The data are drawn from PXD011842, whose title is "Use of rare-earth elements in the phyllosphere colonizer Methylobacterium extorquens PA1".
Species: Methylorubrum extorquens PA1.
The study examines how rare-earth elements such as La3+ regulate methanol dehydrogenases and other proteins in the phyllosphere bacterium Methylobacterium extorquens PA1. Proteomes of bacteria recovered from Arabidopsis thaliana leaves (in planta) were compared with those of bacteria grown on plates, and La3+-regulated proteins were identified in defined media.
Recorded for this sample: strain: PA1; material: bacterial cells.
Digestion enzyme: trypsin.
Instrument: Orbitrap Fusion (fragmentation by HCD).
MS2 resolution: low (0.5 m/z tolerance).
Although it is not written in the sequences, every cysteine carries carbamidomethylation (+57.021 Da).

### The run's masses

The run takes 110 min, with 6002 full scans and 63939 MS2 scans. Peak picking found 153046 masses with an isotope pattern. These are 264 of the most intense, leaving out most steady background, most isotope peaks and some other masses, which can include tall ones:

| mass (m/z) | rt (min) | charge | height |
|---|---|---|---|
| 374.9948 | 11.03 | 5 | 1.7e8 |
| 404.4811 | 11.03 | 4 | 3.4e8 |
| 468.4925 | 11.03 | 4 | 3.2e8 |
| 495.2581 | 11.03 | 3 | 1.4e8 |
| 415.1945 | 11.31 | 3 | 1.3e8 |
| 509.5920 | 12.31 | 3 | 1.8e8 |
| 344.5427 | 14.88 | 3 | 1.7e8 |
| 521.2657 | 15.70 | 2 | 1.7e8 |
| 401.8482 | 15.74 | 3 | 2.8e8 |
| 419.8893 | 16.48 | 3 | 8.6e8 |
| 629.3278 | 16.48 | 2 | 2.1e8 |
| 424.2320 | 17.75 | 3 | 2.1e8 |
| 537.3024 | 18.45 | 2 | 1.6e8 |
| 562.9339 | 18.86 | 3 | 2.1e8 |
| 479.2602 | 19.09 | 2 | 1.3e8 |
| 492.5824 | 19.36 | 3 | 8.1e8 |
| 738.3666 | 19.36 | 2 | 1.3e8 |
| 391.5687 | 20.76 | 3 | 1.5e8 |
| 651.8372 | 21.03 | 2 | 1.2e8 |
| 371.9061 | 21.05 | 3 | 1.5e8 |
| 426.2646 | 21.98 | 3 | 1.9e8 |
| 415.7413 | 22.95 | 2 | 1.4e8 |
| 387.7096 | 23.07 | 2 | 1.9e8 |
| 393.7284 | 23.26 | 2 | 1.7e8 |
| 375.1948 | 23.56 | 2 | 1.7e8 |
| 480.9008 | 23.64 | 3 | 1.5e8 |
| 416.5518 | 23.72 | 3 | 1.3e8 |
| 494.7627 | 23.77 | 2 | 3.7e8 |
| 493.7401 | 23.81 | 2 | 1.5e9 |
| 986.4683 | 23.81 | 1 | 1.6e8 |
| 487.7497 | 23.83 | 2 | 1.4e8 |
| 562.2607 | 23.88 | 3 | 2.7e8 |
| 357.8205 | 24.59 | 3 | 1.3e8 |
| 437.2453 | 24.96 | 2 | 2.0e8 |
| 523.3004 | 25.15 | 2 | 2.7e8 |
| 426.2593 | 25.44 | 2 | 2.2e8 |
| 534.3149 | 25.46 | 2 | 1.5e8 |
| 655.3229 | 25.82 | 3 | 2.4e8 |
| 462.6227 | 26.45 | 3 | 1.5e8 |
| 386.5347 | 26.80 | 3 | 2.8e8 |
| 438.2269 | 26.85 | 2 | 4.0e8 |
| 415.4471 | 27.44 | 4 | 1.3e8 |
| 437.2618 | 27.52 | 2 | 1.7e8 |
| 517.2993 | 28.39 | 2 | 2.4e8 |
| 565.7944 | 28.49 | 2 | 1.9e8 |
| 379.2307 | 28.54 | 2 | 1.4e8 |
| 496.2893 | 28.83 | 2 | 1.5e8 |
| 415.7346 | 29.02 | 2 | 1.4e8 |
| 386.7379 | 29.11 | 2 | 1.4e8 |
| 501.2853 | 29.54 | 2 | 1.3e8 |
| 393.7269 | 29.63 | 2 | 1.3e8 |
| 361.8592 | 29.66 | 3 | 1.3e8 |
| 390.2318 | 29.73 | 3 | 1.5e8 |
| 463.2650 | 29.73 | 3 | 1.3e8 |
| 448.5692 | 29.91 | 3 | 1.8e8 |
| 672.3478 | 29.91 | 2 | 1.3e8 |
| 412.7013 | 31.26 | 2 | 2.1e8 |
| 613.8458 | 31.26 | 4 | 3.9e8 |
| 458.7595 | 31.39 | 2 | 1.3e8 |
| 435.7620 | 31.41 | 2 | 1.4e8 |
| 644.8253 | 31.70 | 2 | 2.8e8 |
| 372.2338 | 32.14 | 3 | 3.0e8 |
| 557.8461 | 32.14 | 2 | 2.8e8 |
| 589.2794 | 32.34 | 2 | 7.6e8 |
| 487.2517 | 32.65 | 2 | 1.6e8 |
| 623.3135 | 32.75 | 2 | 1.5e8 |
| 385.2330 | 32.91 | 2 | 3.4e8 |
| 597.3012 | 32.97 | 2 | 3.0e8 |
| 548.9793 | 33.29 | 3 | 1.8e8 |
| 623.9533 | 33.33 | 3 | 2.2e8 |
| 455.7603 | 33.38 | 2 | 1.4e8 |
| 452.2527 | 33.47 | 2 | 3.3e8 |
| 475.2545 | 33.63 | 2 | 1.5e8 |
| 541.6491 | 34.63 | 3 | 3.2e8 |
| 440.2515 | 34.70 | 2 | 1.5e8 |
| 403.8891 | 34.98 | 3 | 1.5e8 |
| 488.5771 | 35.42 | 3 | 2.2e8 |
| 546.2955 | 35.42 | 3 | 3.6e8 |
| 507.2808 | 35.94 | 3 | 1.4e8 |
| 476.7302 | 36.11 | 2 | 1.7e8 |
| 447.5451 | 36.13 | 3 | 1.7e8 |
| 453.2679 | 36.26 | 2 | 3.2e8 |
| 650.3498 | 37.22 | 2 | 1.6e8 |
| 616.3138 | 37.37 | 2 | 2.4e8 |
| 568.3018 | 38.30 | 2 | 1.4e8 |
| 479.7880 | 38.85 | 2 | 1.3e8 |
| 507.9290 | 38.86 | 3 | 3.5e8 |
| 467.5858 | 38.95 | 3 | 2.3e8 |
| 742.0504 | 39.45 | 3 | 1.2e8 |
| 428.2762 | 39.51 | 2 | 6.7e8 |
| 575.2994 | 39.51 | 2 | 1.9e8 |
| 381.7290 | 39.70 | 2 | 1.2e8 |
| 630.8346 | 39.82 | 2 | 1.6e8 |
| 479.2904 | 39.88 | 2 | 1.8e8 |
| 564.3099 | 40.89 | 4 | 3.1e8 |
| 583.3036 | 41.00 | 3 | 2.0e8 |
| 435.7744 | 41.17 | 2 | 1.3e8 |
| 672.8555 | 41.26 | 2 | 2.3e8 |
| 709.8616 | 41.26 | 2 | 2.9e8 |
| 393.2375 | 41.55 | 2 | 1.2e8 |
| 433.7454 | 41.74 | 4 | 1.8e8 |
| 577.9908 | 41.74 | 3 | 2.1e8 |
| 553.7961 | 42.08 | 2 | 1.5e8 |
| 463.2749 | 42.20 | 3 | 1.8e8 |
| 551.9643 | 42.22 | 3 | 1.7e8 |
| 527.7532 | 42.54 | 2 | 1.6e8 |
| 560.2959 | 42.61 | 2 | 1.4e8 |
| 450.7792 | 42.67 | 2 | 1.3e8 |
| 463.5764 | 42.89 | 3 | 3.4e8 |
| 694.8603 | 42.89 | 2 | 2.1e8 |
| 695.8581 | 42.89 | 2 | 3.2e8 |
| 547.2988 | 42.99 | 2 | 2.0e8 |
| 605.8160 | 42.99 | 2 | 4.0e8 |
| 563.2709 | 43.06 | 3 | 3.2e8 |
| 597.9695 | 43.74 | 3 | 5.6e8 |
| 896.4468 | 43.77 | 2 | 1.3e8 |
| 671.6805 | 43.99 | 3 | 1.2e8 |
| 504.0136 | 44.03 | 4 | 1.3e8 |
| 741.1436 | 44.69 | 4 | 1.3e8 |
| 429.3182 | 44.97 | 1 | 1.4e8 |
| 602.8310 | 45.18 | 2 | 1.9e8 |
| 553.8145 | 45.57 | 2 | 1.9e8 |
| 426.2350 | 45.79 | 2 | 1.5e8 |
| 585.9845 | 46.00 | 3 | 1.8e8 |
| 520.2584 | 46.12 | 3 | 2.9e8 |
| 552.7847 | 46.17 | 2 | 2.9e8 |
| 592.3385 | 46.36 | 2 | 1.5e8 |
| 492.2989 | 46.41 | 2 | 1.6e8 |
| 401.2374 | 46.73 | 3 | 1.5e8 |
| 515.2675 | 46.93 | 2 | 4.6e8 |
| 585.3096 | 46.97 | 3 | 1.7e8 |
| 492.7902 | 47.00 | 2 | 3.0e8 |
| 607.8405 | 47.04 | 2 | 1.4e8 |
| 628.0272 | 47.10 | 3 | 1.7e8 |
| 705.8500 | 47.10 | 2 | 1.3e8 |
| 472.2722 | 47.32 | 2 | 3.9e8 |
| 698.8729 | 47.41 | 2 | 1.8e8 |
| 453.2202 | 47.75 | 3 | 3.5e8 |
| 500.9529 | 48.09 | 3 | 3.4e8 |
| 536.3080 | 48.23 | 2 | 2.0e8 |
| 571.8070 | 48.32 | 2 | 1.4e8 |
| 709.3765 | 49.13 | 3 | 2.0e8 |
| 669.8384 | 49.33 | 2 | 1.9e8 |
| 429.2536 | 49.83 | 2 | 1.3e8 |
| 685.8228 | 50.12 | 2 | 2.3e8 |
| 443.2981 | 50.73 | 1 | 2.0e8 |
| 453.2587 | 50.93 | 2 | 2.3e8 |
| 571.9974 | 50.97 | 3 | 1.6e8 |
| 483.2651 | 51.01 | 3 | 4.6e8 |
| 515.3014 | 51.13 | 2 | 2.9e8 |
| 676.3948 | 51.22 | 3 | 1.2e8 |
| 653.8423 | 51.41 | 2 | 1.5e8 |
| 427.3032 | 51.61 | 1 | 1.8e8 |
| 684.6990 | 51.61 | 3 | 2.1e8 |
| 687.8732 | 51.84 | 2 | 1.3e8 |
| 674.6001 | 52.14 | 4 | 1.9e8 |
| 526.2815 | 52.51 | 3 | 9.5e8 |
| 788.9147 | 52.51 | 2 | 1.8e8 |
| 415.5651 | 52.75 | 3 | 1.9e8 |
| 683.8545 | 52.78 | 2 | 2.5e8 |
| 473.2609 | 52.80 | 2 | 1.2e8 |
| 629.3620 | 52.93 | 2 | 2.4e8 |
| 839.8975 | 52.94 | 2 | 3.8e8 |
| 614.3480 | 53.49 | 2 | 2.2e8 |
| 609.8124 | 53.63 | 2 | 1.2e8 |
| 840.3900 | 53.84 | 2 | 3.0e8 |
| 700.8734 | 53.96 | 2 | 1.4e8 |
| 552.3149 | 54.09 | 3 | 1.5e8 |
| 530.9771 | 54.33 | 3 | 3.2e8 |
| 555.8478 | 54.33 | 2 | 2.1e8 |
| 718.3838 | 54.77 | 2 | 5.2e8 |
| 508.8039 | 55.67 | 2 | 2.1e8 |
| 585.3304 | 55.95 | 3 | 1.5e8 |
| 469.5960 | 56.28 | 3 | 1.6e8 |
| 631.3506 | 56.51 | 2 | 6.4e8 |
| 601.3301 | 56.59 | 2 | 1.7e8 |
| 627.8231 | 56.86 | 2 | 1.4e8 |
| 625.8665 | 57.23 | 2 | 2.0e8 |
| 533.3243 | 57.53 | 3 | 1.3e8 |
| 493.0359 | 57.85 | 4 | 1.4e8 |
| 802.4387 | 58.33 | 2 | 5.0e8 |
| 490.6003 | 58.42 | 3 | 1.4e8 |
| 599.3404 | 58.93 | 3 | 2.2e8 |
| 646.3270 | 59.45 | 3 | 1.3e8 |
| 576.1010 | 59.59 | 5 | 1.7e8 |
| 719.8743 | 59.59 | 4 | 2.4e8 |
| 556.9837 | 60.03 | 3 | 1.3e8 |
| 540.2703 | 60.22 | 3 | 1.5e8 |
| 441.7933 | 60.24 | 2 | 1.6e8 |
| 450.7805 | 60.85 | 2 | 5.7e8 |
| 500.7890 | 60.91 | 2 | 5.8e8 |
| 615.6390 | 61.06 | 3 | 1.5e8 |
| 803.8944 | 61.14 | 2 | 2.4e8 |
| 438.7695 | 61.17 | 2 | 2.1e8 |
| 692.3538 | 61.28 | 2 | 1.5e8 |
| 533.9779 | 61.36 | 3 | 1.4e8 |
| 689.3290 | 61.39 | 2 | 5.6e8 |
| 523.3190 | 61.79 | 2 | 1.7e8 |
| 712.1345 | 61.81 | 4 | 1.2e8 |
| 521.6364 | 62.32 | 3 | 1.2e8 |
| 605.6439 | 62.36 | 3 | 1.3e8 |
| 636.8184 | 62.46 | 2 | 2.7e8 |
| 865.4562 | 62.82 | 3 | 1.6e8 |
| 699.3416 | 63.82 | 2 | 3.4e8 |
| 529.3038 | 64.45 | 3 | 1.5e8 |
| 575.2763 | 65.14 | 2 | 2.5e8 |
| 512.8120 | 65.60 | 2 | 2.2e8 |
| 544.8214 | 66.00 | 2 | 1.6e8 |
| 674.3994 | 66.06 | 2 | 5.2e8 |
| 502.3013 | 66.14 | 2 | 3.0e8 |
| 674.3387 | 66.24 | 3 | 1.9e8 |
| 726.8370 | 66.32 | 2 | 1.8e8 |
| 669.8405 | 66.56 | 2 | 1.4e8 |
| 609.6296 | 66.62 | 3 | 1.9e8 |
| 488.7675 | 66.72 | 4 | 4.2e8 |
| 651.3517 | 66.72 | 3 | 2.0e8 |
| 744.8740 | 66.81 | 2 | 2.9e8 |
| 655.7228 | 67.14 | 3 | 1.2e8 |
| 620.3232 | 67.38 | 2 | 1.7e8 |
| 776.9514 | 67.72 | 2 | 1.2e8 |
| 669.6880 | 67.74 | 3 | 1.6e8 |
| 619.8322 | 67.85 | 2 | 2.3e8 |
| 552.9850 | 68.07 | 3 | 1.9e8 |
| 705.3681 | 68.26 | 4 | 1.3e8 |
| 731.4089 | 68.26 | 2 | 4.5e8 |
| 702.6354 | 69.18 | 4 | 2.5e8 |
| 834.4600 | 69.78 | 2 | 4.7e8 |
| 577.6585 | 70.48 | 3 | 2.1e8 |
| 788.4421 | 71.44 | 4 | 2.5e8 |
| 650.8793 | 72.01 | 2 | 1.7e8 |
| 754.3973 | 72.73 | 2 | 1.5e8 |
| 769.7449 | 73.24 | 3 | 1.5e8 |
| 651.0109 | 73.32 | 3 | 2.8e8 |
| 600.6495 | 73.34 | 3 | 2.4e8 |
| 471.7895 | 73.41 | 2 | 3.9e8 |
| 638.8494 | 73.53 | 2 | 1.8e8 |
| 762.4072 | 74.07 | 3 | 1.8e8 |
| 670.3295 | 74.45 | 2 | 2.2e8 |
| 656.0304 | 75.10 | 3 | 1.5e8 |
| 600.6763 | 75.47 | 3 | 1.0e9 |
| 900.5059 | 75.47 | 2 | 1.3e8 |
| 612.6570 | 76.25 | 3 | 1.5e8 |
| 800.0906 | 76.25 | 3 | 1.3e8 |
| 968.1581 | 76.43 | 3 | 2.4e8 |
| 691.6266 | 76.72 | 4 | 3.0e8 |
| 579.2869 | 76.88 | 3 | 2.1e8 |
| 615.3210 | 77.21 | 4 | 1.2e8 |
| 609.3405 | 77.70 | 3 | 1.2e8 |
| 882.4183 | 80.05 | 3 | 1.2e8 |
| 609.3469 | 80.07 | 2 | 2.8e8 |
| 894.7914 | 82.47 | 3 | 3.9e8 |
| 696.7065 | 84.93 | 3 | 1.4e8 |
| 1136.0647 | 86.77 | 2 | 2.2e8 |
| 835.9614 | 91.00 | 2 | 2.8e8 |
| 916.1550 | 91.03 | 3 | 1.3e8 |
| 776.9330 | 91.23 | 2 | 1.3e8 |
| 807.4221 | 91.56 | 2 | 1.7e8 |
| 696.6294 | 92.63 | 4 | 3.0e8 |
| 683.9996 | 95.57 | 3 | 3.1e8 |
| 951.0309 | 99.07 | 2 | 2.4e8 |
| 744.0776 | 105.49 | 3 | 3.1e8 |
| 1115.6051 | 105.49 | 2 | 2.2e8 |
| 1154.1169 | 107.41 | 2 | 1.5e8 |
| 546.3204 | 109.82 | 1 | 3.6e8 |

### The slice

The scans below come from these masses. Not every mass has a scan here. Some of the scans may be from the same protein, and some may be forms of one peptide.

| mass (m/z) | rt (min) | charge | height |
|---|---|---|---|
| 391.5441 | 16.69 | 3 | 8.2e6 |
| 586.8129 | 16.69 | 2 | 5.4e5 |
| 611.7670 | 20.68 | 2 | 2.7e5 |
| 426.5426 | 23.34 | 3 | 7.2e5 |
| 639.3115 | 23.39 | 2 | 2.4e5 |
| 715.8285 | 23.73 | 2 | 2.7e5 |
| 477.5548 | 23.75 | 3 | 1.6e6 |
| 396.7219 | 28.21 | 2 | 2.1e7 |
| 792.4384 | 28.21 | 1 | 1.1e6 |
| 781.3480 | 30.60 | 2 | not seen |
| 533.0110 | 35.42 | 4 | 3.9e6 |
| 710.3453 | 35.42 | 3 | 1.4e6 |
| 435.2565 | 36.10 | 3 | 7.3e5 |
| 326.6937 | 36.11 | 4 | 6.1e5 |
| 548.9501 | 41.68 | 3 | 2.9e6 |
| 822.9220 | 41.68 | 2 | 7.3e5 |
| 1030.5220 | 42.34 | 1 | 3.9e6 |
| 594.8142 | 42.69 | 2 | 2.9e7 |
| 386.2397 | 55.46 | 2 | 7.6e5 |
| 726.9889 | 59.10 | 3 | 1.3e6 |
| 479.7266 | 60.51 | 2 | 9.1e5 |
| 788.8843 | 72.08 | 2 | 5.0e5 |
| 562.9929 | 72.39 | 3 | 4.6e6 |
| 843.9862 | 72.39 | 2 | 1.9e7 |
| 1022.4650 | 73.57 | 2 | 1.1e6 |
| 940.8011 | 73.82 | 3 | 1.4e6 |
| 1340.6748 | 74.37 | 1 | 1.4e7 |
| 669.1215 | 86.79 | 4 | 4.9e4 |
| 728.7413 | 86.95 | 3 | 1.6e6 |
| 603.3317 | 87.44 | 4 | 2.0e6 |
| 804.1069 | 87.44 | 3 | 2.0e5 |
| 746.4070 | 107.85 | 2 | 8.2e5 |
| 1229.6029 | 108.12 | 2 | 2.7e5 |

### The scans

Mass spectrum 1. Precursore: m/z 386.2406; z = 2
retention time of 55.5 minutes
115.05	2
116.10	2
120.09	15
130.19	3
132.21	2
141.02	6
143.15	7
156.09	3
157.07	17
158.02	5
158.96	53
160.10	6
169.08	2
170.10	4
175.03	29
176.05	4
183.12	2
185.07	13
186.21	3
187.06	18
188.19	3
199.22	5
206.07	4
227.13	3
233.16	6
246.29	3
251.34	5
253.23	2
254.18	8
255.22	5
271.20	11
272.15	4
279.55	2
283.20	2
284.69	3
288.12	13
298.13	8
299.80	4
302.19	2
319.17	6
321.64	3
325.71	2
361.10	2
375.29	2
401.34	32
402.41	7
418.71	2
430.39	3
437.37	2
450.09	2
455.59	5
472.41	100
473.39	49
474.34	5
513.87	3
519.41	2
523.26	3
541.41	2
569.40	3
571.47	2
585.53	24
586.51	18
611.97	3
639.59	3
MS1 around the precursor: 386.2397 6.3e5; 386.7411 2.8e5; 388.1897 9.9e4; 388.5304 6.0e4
Peak annotations:
m/z 175.03: y1 +R
m/z 288.12: y2 +L
m/z 401.34: y3 +I
m/z 472.41: y4 +A
m/z 585.53: y5 +I
m/z 187.06: b2 +DA
m/z 157.07: y1-H2O
m/z 271.20: y2-NH3
m/z 169.08: b2-H2O
m/z 158.96: a2
m/z 402.41: y3 M+1
Peptide call: DAIAILR
Posterior probability: 0.85
Also possible: something unlisted, 0.15
Protein: Chemotaxis protein (BK022_06530, A0A1S1P9M2, Methylorubrum extorquens)

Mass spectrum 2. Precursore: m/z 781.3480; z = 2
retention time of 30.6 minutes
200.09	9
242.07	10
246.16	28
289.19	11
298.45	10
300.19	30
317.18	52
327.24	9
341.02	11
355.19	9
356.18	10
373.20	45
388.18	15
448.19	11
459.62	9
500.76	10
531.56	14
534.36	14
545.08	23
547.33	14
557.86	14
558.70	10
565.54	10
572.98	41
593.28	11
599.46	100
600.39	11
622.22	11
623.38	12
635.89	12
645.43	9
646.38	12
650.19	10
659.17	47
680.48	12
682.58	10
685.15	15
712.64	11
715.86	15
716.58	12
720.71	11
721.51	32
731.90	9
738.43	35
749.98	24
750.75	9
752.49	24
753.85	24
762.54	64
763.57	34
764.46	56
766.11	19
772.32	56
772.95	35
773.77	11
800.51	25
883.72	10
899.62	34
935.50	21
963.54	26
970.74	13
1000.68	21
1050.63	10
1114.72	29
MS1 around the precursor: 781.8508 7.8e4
Peak annotations:
m/z 599.46: y5
m/z 762.54: y6 +Y
m/z 899.62: y7 +H
m/z 1000.68: y8 +T
m/z 1114.72: y9 +N
m/z 557.86: y9²⁺
m/z 659.17: y11²⁺ +AM
m/z 246.16: b2 +MN
m/z 317.18: b3 +A
m/z 448.19: b4 +M
m/z 800.51: b7 +NTH
m/z 963.54: b8 +Y
m/z 300.19: b3-NH3
m/z 645.43: b6-H2O
m/z 646.38: b6-NH3
m/z 289.19: a3
m/z 534.36: a5
m/z 935.50: a8
m/z 772.32: parent-H2O²⁺
m/z 600.39: y5 M+1
m/z 763.57: y6 M+1
Peptide call: MNAMNTHYPEPTR
Posterior probability: 0.99
Protein: Acetolactate synthase small subunit (ilvN, A0A1S1P219, Methylorubrum extorquens)

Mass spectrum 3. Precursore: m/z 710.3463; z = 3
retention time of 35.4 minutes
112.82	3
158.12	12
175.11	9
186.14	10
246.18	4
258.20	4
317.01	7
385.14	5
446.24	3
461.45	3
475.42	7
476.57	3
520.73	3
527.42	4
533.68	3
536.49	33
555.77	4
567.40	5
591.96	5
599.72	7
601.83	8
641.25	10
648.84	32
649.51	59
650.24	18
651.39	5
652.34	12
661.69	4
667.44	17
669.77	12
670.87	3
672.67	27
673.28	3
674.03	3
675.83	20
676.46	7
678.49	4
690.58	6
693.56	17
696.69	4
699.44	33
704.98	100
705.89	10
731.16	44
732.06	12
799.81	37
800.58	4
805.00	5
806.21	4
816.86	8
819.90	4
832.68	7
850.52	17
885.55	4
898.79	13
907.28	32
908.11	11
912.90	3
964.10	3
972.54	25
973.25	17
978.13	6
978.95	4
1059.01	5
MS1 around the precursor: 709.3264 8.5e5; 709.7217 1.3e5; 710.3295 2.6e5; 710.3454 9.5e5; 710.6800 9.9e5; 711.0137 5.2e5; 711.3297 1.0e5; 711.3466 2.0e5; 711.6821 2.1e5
Peak annotations:
m/z 175.11: y1 +R
m/z 475.42: y4 +SVN
m/z 536.49: y9²⁺
m/z 649.51: y11²⁺ +PE
m/z 731.16: y12²⁺ +Y
m/z 799.81: y13²⁺ +H
m/z 907.28: y15²⁺ +NT
m/z 972.54: y16²⁺ +M
m/z 648.84: y16³⁺
m/z 672.67: y17³⁺ +A
m/z 186.14: b2 +NA
m/z 317.01: b3 +M
m/z 978.13: b17²⁺
m/z 699.44: y6-H2O
m/z 158.12: a2 or y1-NH3
m/z 652.34: b6-NH3 or b17³⁺
Peptide call: NAMNTHYPEPTRIESVNR
Posterior probability: 0.90
Protein: Acetolactate synthase small subunit (ilvN, A0A1S1P219, Methylorubrum extorquens)

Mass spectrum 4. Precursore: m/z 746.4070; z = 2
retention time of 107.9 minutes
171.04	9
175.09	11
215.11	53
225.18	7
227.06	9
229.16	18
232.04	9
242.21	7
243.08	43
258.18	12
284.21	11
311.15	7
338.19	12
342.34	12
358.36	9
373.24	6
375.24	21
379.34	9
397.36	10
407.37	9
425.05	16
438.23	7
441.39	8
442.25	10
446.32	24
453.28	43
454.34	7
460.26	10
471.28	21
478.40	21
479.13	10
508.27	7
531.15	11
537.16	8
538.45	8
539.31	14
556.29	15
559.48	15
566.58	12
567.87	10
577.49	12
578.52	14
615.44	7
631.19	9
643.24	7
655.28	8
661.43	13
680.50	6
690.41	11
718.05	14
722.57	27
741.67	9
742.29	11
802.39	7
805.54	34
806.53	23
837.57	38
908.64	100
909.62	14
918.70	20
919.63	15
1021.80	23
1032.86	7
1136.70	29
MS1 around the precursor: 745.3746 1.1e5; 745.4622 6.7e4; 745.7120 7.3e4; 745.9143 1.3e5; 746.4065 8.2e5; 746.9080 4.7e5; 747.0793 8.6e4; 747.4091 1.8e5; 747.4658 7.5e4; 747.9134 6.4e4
Peak annotations:
m/z 175.09: y1 +R
m/z 375.24: y3 +SL
m/z 446.32: y4 +A
m/z 559.48: y5 +I
m/z 722.57: y6 +Y
m/z 837.57: y7 +D
m/z 908.64: y8 +A
m/z 1021.80: y9 +I
m/z 1136.70: y10 +D
m/z 243.08: b2 +EL
m/z 471.28: b4 +LD
m/z 655.28: b6 +IA
m/z 358.36: y3-NH3
m/z 225.18: b2-H2O
m/z 338.19: b3-H2O
m/z 453.28: b4-H2O
m/z 215.11: a2
m/z 556.29: a5
m/z 454.34: b4-H2O M+1
m/z 909.62: y8 M+1
Peptide call: ELLDIADYIASLR
Posterior probability: 0.99
Protein: Chemotaxis protein (BK022_06530, A0A1S1P9M2, Methylorubrum extorquens)

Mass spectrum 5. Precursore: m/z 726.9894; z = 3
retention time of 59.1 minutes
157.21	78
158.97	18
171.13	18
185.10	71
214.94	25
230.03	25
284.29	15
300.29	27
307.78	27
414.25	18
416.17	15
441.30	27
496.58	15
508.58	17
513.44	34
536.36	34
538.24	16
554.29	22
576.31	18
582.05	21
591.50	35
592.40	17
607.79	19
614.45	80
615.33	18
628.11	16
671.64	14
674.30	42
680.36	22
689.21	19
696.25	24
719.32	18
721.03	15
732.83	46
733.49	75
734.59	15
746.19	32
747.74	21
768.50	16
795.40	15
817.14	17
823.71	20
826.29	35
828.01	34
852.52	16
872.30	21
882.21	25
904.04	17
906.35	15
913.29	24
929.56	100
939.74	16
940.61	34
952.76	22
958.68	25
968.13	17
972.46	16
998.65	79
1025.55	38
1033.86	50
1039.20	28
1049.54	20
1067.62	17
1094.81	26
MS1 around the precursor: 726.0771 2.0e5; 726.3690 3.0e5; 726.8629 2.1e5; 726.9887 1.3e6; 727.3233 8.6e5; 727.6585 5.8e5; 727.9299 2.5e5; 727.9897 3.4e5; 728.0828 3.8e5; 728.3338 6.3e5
Peak annotations:
m/z 614.45: y5
m/z 307.78: y5²⁺
m/z 929.56: y8 +PSM
m/z 591.50: y10²⁺ +HD
m/z 732.83: y12²⁺ +PW
m/z 768.50: y13²⁺ +A
m/z 826.29: y14²⁺ +D
m/z 940.61: y16²⁺ +ND
m/z 1033.86: y18²⁺ +AD
m/z 185.10: b2 +LA
m/z 300.29: b3 +D
m/z 414.25: b4 +N
m/z 674.30: b12²⁺
m/z 817.14: y14-H2O²⁺
m/z 795.40: b8-NH3
m/z 157.21: a2 or y1-H2O
m/z 615.33: y5 M+1
Peptide call: LADNDDAPWHDPSMPINDR
Posterior probability: 0.99
Protein: assimilatory sulfite reductase (NADPH) (BK022_01355, A0A1S1PA26, Methylorubrum extorquens)

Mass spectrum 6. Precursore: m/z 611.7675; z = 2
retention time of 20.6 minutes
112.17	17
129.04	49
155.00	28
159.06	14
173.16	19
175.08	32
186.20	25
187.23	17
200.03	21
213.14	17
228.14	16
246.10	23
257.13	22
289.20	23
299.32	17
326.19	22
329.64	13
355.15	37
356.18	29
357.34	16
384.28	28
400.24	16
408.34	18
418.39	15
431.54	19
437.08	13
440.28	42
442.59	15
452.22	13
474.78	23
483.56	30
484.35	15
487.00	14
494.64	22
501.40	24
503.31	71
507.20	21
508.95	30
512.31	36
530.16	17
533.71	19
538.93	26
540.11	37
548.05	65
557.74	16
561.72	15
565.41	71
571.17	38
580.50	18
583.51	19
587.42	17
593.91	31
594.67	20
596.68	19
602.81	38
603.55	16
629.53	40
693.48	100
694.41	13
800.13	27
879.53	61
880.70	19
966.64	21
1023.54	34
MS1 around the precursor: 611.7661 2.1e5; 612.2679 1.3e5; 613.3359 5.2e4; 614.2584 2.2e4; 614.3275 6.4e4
Peak annotations:
m/z 175.08: y1 +R
m/z 289.20: y2 +N
m/z 418.39: y3 +E
m/z 565.41: y4 +M(+15.99)
m/z 693.48: y5 +Q
m/z 879.53: y6 +W
m/z 440.28: y6²⁺
m/z 966.64: y7 +S
m/z 1023.54: y8 +G
m/z 548.05: y9²⁺ +A
m/z 583.51: y10²⁺ +A
m/z 129.04: b2 +GA
m/z 200.03: b3 +A
m/z 257.13: b4 +G
m/z 530.16: b6 +SW
m/z 400.24: y3-H2O
m/z 326.19: b5-H2O
m/z 512.31: y8²⁺ or b6-H2O
m/z 602.81: parent-H2O²⁺
m/z 159.06: imm(W)
m/z 694.41: y5 M+1
m/z 880.70: y6 M+1
Peptide call: GAAGSWQM(+15.99)ENR
Posterior probability: 0.99
Protein: Putative 2-hydroxy-3-oxopropionate reductase (TK0001_3150, A0A2N9AR35, Methylorubrum extorquens)

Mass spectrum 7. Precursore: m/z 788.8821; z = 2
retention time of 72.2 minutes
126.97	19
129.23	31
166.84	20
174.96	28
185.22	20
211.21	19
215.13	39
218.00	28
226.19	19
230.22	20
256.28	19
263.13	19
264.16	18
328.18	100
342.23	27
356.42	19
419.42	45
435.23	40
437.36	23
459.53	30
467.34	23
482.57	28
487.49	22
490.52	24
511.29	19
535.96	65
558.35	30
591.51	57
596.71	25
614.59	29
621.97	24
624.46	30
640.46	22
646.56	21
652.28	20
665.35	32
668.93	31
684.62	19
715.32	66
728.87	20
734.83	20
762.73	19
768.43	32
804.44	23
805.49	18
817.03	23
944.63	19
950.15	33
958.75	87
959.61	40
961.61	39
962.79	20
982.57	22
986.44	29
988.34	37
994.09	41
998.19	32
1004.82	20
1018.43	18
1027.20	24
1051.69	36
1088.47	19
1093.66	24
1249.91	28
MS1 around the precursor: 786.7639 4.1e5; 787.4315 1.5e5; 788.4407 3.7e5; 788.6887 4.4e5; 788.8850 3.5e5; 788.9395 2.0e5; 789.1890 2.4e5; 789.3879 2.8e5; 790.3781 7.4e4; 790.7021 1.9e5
Peak annotations:
m/z 174.96: y1 +R
m/z 419.42: y3 +PF
m/z 490.52: y4 +A
m/z 646.56: y6 +GV
m/z 804.44: y8 +GT
m/z 958.75: y10 +GP
m/z 215.13: b2 +DV
m/z 328.18: b3 +I
m/z 988.34: b10
m/z 959.61: y10 M+1
Peptide call: DVIMCGPGTGVAPFR
Posterior probability: 0.99
Protein: assimilatory sulfite reductase (NADPH) (BK022_01355, A0A1S1PA26, Methylorubrum extorquens)

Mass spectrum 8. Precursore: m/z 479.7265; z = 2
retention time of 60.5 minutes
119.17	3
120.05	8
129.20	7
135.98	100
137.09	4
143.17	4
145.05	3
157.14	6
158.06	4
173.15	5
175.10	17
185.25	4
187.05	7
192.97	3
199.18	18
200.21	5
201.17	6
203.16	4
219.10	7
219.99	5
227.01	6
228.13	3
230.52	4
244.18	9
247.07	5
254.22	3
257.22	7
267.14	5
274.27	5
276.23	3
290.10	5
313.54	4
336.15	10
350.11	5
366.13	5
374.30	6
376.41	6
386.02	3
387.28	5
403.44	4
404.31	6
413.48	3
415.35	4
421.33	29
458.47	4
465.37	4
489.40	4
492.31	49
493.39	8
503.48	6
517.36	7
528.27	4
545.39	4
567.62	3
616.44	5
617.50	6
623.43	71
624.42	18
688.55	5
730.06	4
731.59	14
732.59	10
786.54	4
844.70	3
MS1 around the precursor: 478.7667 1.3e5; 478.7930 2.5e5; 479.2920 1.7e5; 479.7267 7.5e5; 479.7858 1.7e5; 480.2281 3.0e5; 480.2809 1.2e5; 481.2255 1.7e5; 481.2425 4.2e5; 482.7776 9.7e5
Peak annotations:
m/z 175.10: y1 +R
m/z 274.27: y2 +V
m/z 421.33: y3 +F
m/z 492.31: y4 +A
m/z 623.43: y5 +M
m/z 173.15: b2 +DG
m/z 336.15: b3 +Y
m/z 157.14: y1-H2O
m/z 257.22: y2-NH3
m/z 404.31: y3-NH3
m/z 145.05: a2
m/z 120.05: imm(F)
m/z 135.98: imm(Y)
m/z 493.39: y4 M+1
m/z 624.42: y5 M+1
Peptide call: DGYMAFVR
Posterior probability: 0.99
Protein: Lactoylglutathione lyase (BK022_19725, A0A1S1P438, Methylorubrum extorquens)

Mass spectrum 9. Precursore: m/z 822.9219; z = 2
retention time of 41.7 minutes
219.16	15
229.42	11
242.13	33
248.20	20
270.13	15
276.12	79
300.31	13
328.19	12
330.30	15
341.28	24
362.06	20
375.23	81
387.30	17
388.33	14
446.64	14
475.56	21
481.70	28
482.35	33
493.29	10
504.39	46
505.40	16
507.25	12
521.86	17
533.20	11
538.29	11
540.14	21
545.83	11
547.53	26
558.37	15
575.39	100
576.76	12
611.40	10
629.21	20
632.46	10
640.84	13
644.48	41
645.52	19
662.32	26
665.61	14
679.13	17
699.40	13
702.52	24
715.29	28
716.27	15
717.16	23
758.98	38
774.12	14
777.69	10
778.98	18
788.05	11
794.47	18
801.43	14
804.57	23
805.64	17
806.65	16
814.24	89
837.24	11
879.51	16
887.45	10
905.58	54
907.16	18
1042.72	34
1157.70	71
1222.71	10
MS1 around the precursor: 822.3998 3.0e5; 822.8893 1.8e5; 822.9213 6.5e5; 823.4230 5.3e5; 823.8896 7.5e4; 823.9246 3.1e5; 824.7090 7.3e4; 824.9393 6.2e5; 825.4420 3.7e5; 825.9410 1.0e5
Peak annotations:
m/z 632.46: y6
m/z 804.57: y8 +TA
m/z 905.58: y9 +T
m/z 1042.72: y10 +H
m/z 521.86: y10²⁺
m/z 1157.70: y11 +D
m/z 629.21: y12²⁺ +V
m/z 702.52: y13²⁺ +F
m/z 758.98: y14²⁺ +I
m/z 242.13: b3 +GAI
m/z 814.24: parent-H2O²⁺
Peptide call: GAIFVDHTTASAEVAR
Posterior probability: 0.99
Protein: Putative 2-hydroxy-3-oxopropionate reductase (TK0001_3150, A0A2N9AR35, Methylorubrum extorquens)

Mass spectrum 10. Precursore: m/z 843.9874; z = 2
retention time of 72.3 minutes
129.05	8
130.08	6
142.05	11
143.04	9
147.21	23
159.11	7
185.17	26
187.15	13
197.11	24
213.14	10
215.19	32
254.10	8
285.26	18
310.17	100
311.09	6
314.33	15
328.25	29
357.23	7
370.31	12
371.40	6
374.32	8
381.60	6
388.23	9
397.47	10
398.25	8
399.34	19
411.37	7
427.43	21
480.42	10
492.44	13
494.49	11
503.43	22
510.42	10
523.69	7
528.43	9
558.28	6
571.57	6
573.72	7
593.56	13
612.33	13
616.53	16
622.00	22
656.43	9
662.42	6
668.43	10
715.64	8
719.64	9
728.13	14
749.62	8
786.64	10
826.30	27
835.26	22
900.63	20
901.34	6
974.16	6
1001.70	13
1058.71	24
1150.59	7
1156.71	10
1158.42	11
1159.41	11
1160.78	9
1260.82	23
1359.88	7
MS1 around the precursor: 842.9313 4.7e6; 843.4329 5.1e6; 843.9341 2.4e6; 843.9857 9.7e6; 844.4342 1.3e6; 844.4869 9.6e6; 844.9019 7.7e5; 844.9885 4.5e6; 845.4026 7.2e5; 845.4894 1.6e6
Peak annotations:
m/z 147.21: y1 +K
m/z 388.23: y3 +QI
m/z 503.43: y4 +D
m/z 616.53: y5 +I
m/z 715.64: y6 +V
m/z 786.64: y7 +A
m/z 900.63: y8 +N
m/z 1001.70: y9 +T
m/z 1058.71: y10 +G
m/z 1260.82: y12 +TT
m/z 1359.88: y13 +V
m/z 215.19: b2 +IT
m/z 328.25: b3 +I
m/z 427.43: b4 +V
m/z 528.43: b5 +T
m/z 370.31: y3-H2O
m/z 571.57: y11-H2O²⁺
m/z 310.17: b3-H2O
m/z 510.42: b5-H2O
m/z 668.43: b7-H2O
m/z 187.15: a2
m/z 399.34: a4
m/z 835.26: parent-H2O²⁺
Peptide call: ITIVTTGTNAVIDQIK
Posterior probability: 0.99
Protein: Acetolactate synthase small subunit (ilvN, A0A1S1P219, Methylorubrum extorquens)

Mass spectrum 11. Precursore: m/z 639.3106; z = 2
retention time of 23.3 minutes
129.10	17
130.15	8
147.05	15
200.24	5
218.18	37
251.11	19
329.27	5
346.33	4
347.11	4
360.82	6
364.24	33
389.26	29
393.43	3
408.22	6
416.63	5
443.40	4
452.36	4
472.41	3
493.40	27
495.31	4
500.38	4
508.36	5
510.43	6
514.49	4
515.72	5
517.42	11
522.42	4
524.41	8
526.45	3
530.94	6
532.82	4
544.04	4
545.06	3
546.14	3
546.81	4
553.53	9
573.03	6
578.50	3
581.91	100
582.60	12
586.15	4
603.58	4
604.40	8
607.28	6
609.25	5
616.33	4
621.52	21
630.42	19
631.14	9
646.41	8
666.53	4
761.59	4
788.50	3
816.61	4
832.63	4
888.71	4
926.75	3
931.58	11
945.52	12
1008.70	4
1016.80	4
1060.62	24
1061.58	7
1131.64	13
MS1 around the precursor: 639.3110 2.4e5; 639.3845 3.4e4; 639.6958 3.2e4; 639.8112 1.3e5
Peak annotations:
m/z 147.05: y1 +K
m/z 218.18: y2 +A
m/z 517.42: y5 +AVE
m/z 788.50: y7 +RD
m/z 1008.70: y9 +GY
m/z 553.53: y10²⁺ +P
m/z 581.91: y11²⁺ +G
m/z 646.41: b6
m/z 931.58: b9 +DAV
m/z 1060.62: b10 +E
m/z 1131.64: b11 +A
m/z 200.24: y2-H2O
m/z 329.27: y3-H2O
m/z 500.38: y5-NH3
m/z 472.41: b5-H2O
m/z 630.42: parent-H2O²⁺
m/z 1061.58: b10 M+1
Peptide call: DGPGYRDAVEAK
Posterior probability: 0.99
Protein: Chemotaxis protein (BK022_06530, A0A1S1P9M2, Methylorubrum extorquens)

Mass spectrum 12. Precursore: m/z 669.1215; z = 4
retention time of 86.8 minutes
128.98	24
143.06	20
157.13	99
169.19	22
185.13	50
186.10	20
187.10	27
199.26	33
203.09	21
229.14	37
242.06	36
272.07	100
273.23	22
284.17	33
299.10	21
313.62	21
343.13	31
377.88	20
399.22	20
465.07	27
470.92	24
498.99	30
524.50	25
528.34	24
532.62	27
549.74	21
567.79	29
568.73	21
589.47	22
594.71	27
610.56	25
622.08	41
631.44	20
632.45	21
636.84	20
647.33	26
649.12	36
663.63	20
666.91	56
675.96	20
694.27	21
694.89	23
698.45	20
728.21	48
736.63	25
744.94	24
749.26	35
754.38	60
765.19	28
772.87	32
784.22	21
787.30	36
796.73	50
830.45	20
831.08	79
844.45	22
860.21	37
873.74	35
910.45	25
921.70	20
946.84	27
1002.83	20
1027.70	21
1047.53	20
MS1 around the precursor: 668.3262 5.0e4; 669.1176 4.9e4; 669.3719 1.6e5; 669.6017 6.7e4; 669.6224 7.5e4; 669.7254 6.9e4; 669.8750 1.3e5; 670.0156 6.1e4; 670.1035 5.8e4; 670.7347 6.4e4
Peak annotations: none made
Peptide call: unknown

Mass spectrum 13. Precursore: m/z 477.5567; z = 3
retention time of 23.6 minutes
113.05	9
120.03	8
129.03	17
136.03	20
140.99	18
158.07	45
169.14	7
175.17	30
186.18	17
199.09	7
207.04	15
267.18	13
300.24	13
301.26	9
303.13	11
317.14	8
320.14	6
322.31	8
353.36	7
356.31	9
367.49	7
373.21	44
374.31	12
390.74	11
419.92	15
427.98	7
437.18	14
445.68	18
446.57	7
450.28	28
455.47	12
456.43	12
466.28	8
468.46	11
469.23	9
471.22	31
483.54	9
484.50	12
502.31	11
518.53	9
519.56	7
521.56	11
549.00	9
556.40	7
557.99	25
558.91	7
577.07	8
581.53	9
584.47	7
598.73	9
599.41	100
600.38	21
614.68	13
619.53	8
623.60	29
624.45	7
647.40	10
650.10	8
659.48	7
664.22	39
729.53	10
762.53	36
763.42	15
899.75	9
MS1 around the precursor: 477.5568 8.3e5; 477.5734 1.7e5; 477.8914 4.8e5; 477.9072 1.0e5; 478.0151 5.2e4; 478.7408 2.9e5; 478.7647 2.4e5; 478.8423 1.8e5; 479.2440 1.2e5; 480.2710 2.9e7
Against scan 2, the neutral mass is about 131.03 Da lighter. Shared peaks include that scan's y5, y6 and y9²⁺. Shifted by that mass: that scan's b3 to 186.18 (b2 here), b4 to 317.14 (b3 here).
Peak annotations:
m/z 175.17: y1 +R
m/z 373.21: y3 +PT
m/z 502.31: y4 +E
m/z 599.41: y5 +P
m/z 762.53: y6 +Y
m/z 450.28: y7²⁺ +H
m/z 557.99: y9²⁺ +NT
m/z 623.60: y10²⁺ +M
m/z 186.18: b2 +NA
m/z 317.14: b3 +M
m/z 356.31: y3-NH3
m/z 549.00: y9-H2O²⁺
m/z 169.14: b2-NH3
m/z 158.07: a2
m/z 300.24: y5²⁺ or b3-NH3
m/z 136.03: imm(Y)
m/z 374.31: y3 M+1
m/z 600.38: y5 M+1
m/z 763.42: y6 M+1
Peptide call: NAMNTHYPEPTR
Posterior probability: 0.99
Protein: Acetolactate synthase small subunit (ilvN, A0A1S1P219, Methylorubrum extorquens)

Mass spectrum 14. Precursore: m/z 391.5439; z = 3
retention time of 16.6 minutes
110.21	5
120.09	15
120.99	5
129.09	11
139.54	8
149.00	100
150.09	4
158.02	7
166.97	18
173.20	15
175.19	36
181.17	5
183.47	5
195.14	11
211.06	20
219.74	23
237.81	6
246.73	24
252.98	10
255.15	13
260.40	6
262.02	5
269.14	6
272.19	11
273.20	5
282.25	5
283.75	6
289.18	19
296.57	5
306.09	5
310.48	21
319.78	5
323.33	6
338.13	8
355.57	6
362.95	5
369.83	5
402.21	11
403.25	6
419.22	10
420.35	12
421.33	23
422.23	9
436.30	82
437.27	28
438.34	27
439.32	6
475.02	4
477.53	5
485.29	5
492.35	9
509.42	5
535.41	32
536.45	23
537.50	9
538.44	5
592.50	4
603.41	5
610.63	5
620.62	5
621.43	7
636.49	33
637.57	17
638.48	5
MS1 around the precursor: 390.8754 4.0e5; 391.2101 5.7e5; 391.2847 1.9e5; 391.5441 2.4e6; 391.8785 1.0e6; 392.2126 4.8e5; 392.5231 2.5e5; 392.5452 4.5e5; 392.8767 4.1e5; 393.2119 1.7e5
Peak annotations:
m/z 175.19: y1 +R
m/z 289.18: y2 +N
m/z 436.30: y3 +F
m/z 535.41: y4 +V
m/z 636.49: y5 +T
m/z 323.33: b3 +KGH
m/z 219.74: b4²⁺ +D
m/z 319.78: b6²⁺ +VT
m/z 272.19: y2-NH3
m/z 420.35: b4-H2O
m/z 110.21: imm(H)
m/z 120.09: imm(F)
m/z 437.27: y3 M+1
m/z 637.57: y5 M+1
Peptide call: KGHDVTVFNR
Posterior probability: 0.99
Protein: Putative 2-hydroxy-3-oxopropionate reductase (TK0001_3150, A0A2N9AR35, Methylorubrum extorquens)

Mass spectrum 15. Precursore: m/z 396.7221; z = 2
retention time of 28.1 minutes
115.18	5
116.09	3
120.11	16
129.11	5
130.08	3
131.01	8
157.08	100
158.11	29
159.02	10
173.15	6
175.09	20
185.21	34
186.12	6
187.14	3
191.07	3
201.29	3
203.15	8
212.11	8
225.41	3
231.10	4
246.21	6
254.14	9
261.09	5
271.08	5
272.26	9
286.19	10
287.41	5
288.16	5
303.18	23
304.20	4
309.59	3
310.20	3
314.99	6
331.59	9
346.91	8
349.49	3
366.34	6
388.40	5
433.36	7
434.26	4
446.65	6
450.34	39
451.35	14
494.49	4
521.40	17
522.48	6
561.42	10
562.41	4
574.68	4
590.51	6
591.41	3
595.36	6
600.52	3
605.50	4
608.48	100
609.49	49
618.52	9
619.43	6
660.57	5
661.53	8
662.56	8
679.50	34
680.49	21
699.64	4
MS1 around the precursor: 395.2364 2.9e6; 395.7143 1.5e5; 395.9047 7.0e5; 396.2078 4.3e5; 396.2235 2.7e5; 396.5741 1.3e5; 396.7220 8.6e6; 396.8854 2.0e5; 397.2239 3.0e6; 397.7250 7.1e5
Peak annotations:
m/z 175.09: y1 +R
m/z 246.21: y2 +A
m/z 303.18: y3 +G
m/z 450.34: y4 +F
m/z 521.40: y5 +A
m/z 608.48: y6 +S
m/z 679.50: y7 +A
m/z 185.21: b2 +LA
m/z 272.26: b3 +S
m/z 618.52: b7
m/z 286.19: y3-NH3
m/z 433.36: y4-NH3
m/z 661.53: y7-H2O
m/z 254.14: b3-H2O
m/z 157.08: a2
m/z 120.11: imm(F)
m/z 451.35: y4 M+1
m/z 522.48: y5 M+1
m/z 609.49: y6 M+1
Peptide call: LASAFGAR
Posterior probability: 0.99
Protein: Acetolactate synthase small subunit (ilvN, A0A1S1P219, Methylorubrum extorquens)

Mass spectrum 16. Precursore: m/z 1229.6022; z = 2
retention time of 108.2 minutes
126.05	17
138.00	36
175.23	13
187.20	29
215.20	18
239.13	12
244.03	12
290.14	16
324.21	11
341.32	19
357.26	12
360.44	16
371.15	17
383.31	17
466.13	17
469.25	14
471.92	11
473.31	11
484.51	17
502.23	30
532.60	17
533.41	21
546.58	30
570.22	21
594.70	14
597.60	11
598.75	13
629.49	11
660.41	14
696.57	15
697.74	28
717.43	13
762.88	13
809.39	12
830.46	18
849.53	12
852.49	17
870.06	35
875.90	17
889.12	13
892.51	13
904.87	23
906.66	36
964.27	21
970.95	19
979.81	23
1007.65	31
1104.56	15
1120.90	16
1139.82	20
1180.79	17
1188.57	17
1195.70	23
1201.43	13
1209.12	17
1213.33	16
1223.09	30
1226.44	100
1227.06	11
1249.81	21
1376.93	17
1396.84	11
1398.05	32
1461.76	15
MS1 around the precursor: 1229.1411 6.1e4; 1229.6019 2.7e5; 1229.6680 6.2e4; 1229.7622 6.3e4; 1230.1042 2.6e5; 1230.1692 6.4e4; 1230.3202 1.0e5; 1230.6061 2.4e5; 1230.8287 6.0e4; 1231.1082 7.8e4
Peak annotations:
m/z 175.23: y1 +R
m/z 290.14: y2 +D
m/z 532.60: y4 +EI
m/z 849.53: y7 +STE
m/z 906.66: y8 +G
m/z 1007.65: y9 +T
m/z 1120.90: y10 +L
m/z 1249.81: y11 +E
m/z 1396.84: y12 +F
m/z 215.20: b2 +TL
m/z 502.23: b5 +DAT
m/z 383.31: b4-H2O
m/z 484.51: b5-H2O
m/z 597.60: b6-H2O
m/z 187.20: a2
Peptide call: TLDATLNSFVFELTGSTEEIDR
Posterior probability: 0.99
Protein: Acetolactate synthase small subunit (ilvN, A0A1S1P219, Methylorubrum extorquens)

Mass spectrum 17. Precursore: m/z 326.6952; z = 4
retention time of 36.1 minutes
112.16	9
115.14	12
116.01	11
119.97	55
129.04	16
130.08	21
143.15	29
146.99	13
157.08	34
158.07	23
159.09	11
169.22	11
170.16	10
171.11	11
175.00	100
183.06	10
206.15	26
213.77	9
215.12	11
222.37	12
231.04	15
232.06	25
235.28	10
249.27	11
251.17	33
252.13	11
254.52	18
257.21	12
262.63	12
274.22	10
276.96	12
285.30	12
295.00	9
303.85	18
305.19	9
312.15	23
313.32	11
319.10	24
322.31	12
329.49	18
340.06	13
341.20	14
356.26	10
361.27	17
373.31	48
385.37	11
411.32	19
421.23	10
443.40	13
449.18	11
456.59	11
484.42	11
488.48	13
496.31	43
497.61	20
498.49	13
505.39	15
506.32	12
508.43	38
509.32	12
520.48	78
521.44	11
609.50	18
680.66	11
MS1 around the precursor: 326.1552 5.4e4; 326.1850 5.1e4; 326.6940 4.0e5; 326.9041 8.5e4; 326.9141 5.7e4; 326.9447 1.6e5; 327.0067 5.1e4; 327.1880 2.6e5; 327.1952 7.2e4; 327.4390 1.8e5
Peak annotations:
m/z 175.00: y1 +R
m/z 312.15: y2 +H
m/z 411.32: y3 +V
m/z 508.43: y4 +P
m/z 496.31: y8²⁺
m/z 285.30: a3
m/z 509.32: y4 M+1
Peptide call: AQLDRLVPVHR
Posterior probability: 0.99
Protein: Acetolactate synthase small subunit (ilvN, A0A1S1P219, Methylorubrum extorquens)

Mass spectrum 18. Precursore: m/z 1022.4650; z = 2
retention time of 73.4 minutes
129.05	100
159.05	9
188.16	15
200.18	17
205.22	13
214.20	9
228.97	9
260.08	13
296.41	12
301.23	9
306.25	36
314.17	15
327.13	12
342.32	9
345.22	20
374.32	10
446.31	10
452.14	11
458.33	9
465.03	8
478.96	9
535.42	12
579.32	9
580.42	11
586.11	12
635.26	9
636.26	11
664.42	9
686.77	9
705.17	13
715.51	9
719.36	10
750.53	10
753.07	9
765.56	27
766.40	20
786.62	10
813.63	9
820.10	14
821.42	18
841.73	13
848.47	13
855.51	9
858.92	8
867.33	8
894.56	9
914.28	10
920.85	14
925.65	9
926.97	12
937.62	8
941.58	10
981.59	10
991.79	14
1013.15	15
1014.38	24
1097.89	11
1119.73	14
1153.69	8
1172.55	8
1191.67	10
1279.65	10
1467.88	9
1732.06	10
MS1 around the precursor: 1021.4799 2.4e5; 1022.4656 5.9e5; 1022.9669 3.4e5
Peak annotations:
m/z 205.22: y1 +W
m/z 306.25: y2 +T
m/z 925.65: y8
m/z 1279.65: y11 +PWA
m/z 314.17: b4
m/z 636.26: b7 +PPQ
m/z 765.56: b8 +E
m/z 1119.73: b11 +PWA
m/z 841.73: b16²⁺
m/z 345.22: y3-H2O
m/z 446.31: y4-H2O
m/z 821.42: y7-NH3
m/z 296.41: b4-H2O
m/z 1014.38: parent-NH3²⁺
m/z 159.05: imm(W)
Peptide call: GGAKPPQEPWASMENTGTW
Posterior probability: 0.90
Protein: Lactoylglutathione lyase (BK022_19725, A0A1S1P438, Methylorubrum extorquens)

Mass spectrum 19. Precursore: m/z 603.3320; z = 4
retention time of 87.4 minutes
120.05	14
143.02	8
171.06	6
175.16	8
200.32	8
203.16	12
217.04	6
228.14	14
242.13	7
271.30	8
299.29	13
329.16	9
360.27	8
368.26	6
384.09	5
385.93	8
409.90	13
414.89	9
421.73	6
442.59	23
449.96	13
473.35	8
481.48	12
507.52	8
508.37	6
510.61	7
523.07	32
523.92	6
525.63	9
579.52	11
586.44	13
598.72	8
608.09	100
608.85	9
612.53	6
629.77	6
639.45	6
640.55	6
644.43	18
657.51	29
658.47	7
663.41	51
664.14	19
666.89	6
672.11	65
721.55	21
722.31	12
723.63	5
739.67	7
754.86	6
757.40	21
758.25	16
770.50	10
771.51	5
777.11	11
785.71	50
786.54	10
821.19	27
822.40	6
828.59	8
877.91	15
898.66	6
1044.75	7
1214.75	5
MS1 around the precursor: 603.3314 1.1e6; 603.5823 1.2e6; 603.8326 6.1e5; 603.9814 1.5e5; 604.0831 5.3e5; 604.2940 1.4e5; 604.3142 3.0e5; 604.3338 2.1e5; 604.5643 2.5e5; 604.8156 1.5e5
Peak annotations:
m/z 175.16: y1 +R
m/z 360.27: y3 +GK
m/z 507.52: y4 +F
m/z 644.43: y5 +H
m/z 828.59: y7 +AI
m/z 414.89: y7²⁺
m/z 1044.75: y9 +SE
m/z 523.07: y9²⁺
m/z 1214.75: y11 +GL
m/z 608.09: y11²⁺
m/z 672.11: y12²⁺ +Q
m/z 721.55: y13²⁺ +V
m/z 481.48: y13³⁺
m/z 785.71: y15²⁺ +GA
m/z 821.19: y16²⁺ +A
m/z 877.91: y17²⁺ +I
m/z 473.35: b4
m/z 586.44: b5 +I
m/z 657.51: b6 +A
m/z 770.50: b7 +I
m/z 385.93: b7²⁺
m/z 898.66: b9 +AG
m/z 449.96: b9²⁺
m/z 639.45: b6-H2O
m/z 203.16: a2
m/z 579.52: y10²⁺ or y17-H2O³⁺
m/z 757.40: y6 or y14²⁺
m/z 120.05: imm(F)
m/z 658.47: b6 M+1
m/z 771.51: b7 M+1
Peptide call: MVNQIAIAGAVQGLSEAIHFGKR
Posterior probability: 0.99
Protein: Putative 2-hydroxy-3-oxopropionate reductase (TK0001_3150, A0A2N9AR35, Methylorubrum extorquens)

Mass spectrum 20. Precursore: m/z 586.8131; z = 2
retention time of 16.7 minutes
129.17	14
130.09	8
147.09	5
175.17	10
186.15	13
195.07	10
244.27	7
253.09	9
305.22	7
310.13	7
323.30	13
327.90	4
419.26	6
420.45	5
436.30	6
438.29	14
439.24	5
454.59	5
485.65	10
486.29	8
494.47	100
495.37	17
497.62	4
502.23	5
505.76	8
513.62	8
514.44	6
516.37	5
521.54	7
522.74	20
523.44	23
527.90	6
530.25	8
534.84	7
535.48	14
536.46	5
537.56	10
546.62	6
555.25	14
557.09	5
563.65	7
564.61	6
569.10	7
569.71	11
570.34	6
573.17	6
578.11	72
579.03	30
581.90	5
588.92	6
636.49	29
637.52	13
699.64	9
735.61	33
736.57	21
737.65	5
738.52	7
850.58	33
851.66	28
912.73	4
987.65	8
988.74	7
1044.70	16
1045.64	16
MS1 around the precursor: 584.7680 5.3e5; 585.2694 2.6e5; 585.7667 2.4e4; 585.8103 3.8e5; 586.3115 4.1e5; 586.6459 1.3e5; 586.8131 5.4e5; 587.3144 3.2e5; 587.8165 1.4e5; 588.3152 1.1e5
Same neutral mass as scan 14, at another charge and at about the same time. Recurring here: scan 14's b3, y1, y3, y4 and y5.
Peak annotations:
m/z 175.17: y1 +R
m/z 436.30: y3 +FN
m/z 535.48: y4 +V
m/z 636.49: y5 +T
m/z 735.61: y6 +V
m/z 850.58: y7 +D
m/z 987.65: y8 +H
m/z 494.47: y8²⁺
m/z 1044.70: y9 +G
m/z 186.15: b2 +KG
m/z 323.30: b3 +H
m/z 438.29: b4 +D
m/z 537.56: b5 +V
m/z 419.26: y3-NH3
m/z 305.22: b3-H2O
m/z 578.11: parent-H2O²⁺
m/z 439.24: b4 M+1
m/z 536.46: y4 M+1
m/z 637.52: y5 M+1
Peptide call: KGHDVTVFNR
Posterior probability: 0.99
Protein: Putative 2-hydroxy-3-oxopropionate reductase (TK0001_3150, A0A2N9AR35, Methylorubrum extorquens)

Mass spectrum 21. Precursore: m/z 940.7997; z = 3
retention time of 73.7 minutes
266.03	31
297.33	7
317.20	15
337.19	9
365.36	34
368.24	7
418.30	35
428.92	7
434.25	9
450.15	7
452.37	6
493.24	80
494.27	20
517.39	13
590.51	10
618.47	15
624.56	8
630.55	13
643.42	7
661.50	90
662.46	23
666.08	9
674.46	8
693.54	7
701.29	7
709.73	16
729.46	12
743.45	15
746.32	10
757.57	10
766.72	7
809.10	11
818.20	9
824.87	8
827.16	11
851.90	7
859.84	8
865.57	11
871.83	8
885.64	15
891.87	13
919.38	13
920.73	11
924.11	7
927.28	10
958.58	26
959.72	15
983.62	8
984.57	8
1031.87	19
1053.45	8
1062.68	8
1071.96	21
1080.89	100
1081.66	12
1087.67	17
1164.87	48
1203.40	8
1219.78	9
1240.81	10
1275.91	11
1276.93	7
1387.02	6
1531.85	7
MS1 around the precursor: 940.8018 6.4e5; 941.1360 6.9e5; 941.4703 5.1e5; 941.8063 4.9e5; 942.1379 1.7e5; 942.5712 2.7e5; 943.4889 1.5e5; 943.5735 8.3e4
Peak annotations: none made
Peptide call: none found

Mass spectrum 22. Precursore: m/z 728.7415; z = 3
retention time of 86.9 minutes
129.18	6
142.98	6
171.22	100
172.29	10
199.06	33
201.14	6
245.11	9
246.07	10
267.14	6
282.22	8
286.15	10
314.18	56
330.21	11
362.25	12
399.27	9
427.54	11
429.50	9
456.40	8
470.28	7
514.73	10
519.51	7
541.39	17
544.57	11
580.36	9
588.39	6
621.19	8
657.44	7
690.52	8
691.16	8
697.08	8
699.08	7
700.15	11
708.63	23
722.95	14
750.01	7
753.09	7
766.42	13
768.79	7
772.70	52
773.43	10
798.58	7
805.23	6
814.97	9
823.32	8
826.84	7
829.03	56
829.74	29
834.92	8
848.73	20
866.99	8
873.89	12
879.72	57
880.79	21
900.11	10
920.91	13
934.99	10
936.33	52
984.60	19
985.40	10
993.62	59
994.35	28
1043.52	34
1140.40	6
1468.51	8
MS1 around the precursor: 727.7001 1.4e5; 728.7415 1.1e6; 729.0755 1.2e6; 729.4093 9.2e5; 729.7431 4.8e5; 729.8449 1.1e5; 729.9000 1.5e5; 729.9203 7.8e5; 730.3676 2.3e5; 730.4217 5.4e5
Peak annotations:
m/z 246.07: y2 +VK
m/z 519.51: y4 +CL
m/z 580.36: y9²⁺
m/z 708.63: y12²⁺ +GQA
m/z 772.70: y13²⁺ +Q
m/z 829.03: y14²⁺ +L
m/z 879.72: y15²⁺ +T
m/z 936.33: y16²⁺ +L
m/z 993.62: y17²⁺ +D
m/z 1043.52: y18²⁺ +V
m/z 199.06: b2 +VV
m/z 314.18: b3 +D
m/z 129.18: y1-H2O
m/z 984.60: y17-H2O²⁺
m/z 171.22: a2
m/z 286.15: a3
m/z 399.27: a4
m/z 798.58: a8
m/z 722.95: parent-H2O³⁺
Peptide call: VVDLTLQGQALERELCLVK
Posterior probability: 0.99
Protein: Acetolactate synthase small subunit (ilvN, A0A1S1P219, Methylorubrum extorquens)

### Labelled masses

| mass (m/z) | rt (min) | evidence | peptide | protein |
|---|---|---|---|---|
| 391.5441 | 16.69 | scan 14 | KGHDVTVFNR | Putative 2-hydroxy-3-oxopropionate reductase (A0A2N9AR35) |
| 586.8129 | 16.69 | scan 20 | KGHDVTVFNR | Putative 2-hydroxy-3-oxopropionate reductase (A0A2N9AR35) |
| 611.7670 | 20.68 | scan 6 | GAAGSWQM(+15.99)ENR | Putative 2-hydroxy-3-oxopropionate reductase (A0A2N9AR35) |
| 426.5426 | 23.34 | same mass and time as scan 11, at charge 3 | DGPGYRDAVEAK | Chemotaxis protein (A0A1S1P9M2) |
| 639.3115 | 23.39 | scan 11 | DGPGYRDAVEAK | Chemotaxis protein (A0A1S1P9M2) |
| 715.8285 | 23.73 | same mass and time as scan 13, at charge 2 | NAMNTHYPEPTR | ilvN |
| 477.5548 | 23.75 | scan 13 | NAMNTHYPEPTR | ilvN |
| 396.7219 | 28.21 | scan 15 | LASAFGAR | ilvN |
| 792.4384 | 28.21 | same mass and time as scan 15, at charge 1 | LASAFGAR | ilvN |
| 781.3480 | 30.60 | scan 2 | MNAMNTHYPEPTR | ilvN |
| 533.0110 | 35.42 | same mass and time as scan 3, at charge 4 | NAMNTHYPEPTRIESVNR | ilvN |
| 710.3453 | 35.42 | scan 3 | NAMNTHYPEPTRIESVNR | ilvN |
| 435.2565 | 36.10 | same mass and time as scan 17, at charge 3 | AQLDRLVPVHR | ilvN |
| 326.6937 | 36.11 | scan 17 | AQLDRLVPVHR | ilvN |
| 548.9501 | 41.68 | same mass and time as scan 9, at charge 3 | GAIFVDHTTASAEVAR | Putative 2-hydroxy-3-oxopropionate reductase (A0A2N9AR35) |
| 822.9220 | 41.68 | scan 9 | GAIFVDHTTASAEVAR | Putative 2-hydroxy-3-oxopropionate reductase (A0A2N9AR35) |
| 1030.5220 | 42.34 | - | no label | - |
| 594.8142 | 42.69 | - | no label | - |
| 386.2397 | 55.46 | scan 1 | DAIAILR | Chemotaxis protein (A0A1S1P9M2) |
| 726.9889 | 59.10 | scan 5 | LADNDDAPWHDPSMPINDR | assimilatory sulfite reductase (NADPH) (A0A1S1PA26) |
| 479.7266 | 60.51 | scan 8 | DGYMAFVR | Lactoylglutathione lyase (A0A1S1P438) |
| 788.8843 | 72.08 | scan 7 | DVIMCGPGTGVAPFR | assimilatory sulfite reductase (NADPH) (A0A1S1PA26) |
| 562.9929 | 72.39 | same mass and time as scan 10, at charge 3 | ITIVTTGTNAVIDQIK | ilvN |
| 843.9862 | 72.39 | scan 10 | ITIVTTGTNAVIDQIK | ilvN |
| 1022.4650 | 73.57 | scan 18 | GGAKPPQEPWASMENTGTW | Lactoylglutathione lyase (A0A1S1P438) |
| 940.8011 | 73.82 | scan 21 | no label | - |
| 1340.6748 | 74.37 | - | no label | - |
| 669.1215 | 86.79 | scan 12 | no label | - |
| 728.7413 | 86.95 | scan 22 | VVDLTLQGQALERELCLVK | ilvN |
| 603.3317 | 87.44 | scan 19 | MVNQIAIAGAVQGLSEAIHFGKR | Putative 2-hydroxy-3-oxopropionate reductase (A0A2N9AR35) |
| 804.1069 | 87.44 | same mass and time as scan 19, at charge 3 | MVNQIAIAGAVQGLSEAIHFGKR | Putative 2-hydroxy-3-oxopropionate reductase (A0A2N9AR35) |
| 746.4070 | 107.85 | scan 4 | ELLDIADYIASLR | Chemotaxis protein (A0A1S1P9M2) |
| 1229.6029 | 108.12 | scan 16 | TLDATLNSFVFELTGSTEEIDR | ilvN |

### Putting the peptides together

- Scans 1, 4 and 11: 3 peptides of Chemotaxis protein (BK022_06530, A0A1S1P9M2, Methylorubrum extorquens). These scans cover residues 23-42 and 84-95 of its 178 residues.
- Scans 2, 3, 10, 13, 15, 16, 17 and 22: 8 peptides of Acetolactate synthase small subunit (ilvN, A0A1S1P219, Methylorubrum extorquens). These scans cover residues 1-19, 64-109 and 123-152 of its 180 residues.
- Scans 5 and 7: 2 peptides of assimilatory sulfite reductase (NADPH) (BK022_01355, A0A1S1PA26, Methylorubrum extorquens). These scans cover residues 56-74 and 389-403 of its 534 residues.
- Scans 6, 9, 14, 19 and 20: 4 peptides of Putative 2-hydroxy-3-oxopropionate reductase (TK0001_3150, A0A2N9AR35, Methylorubrum extorquens). These scans cover residues 23-32, 89-104, 173-195 and 210-220 of its 288 residues.
- Scans 8 and 18: 2 peptides of Lactoylglutathione lyase (BK022_19725, A0A1S1P438, Methylorubrum extorquens). These scans cover residues 108-115 and 128-146 of its 146 residues.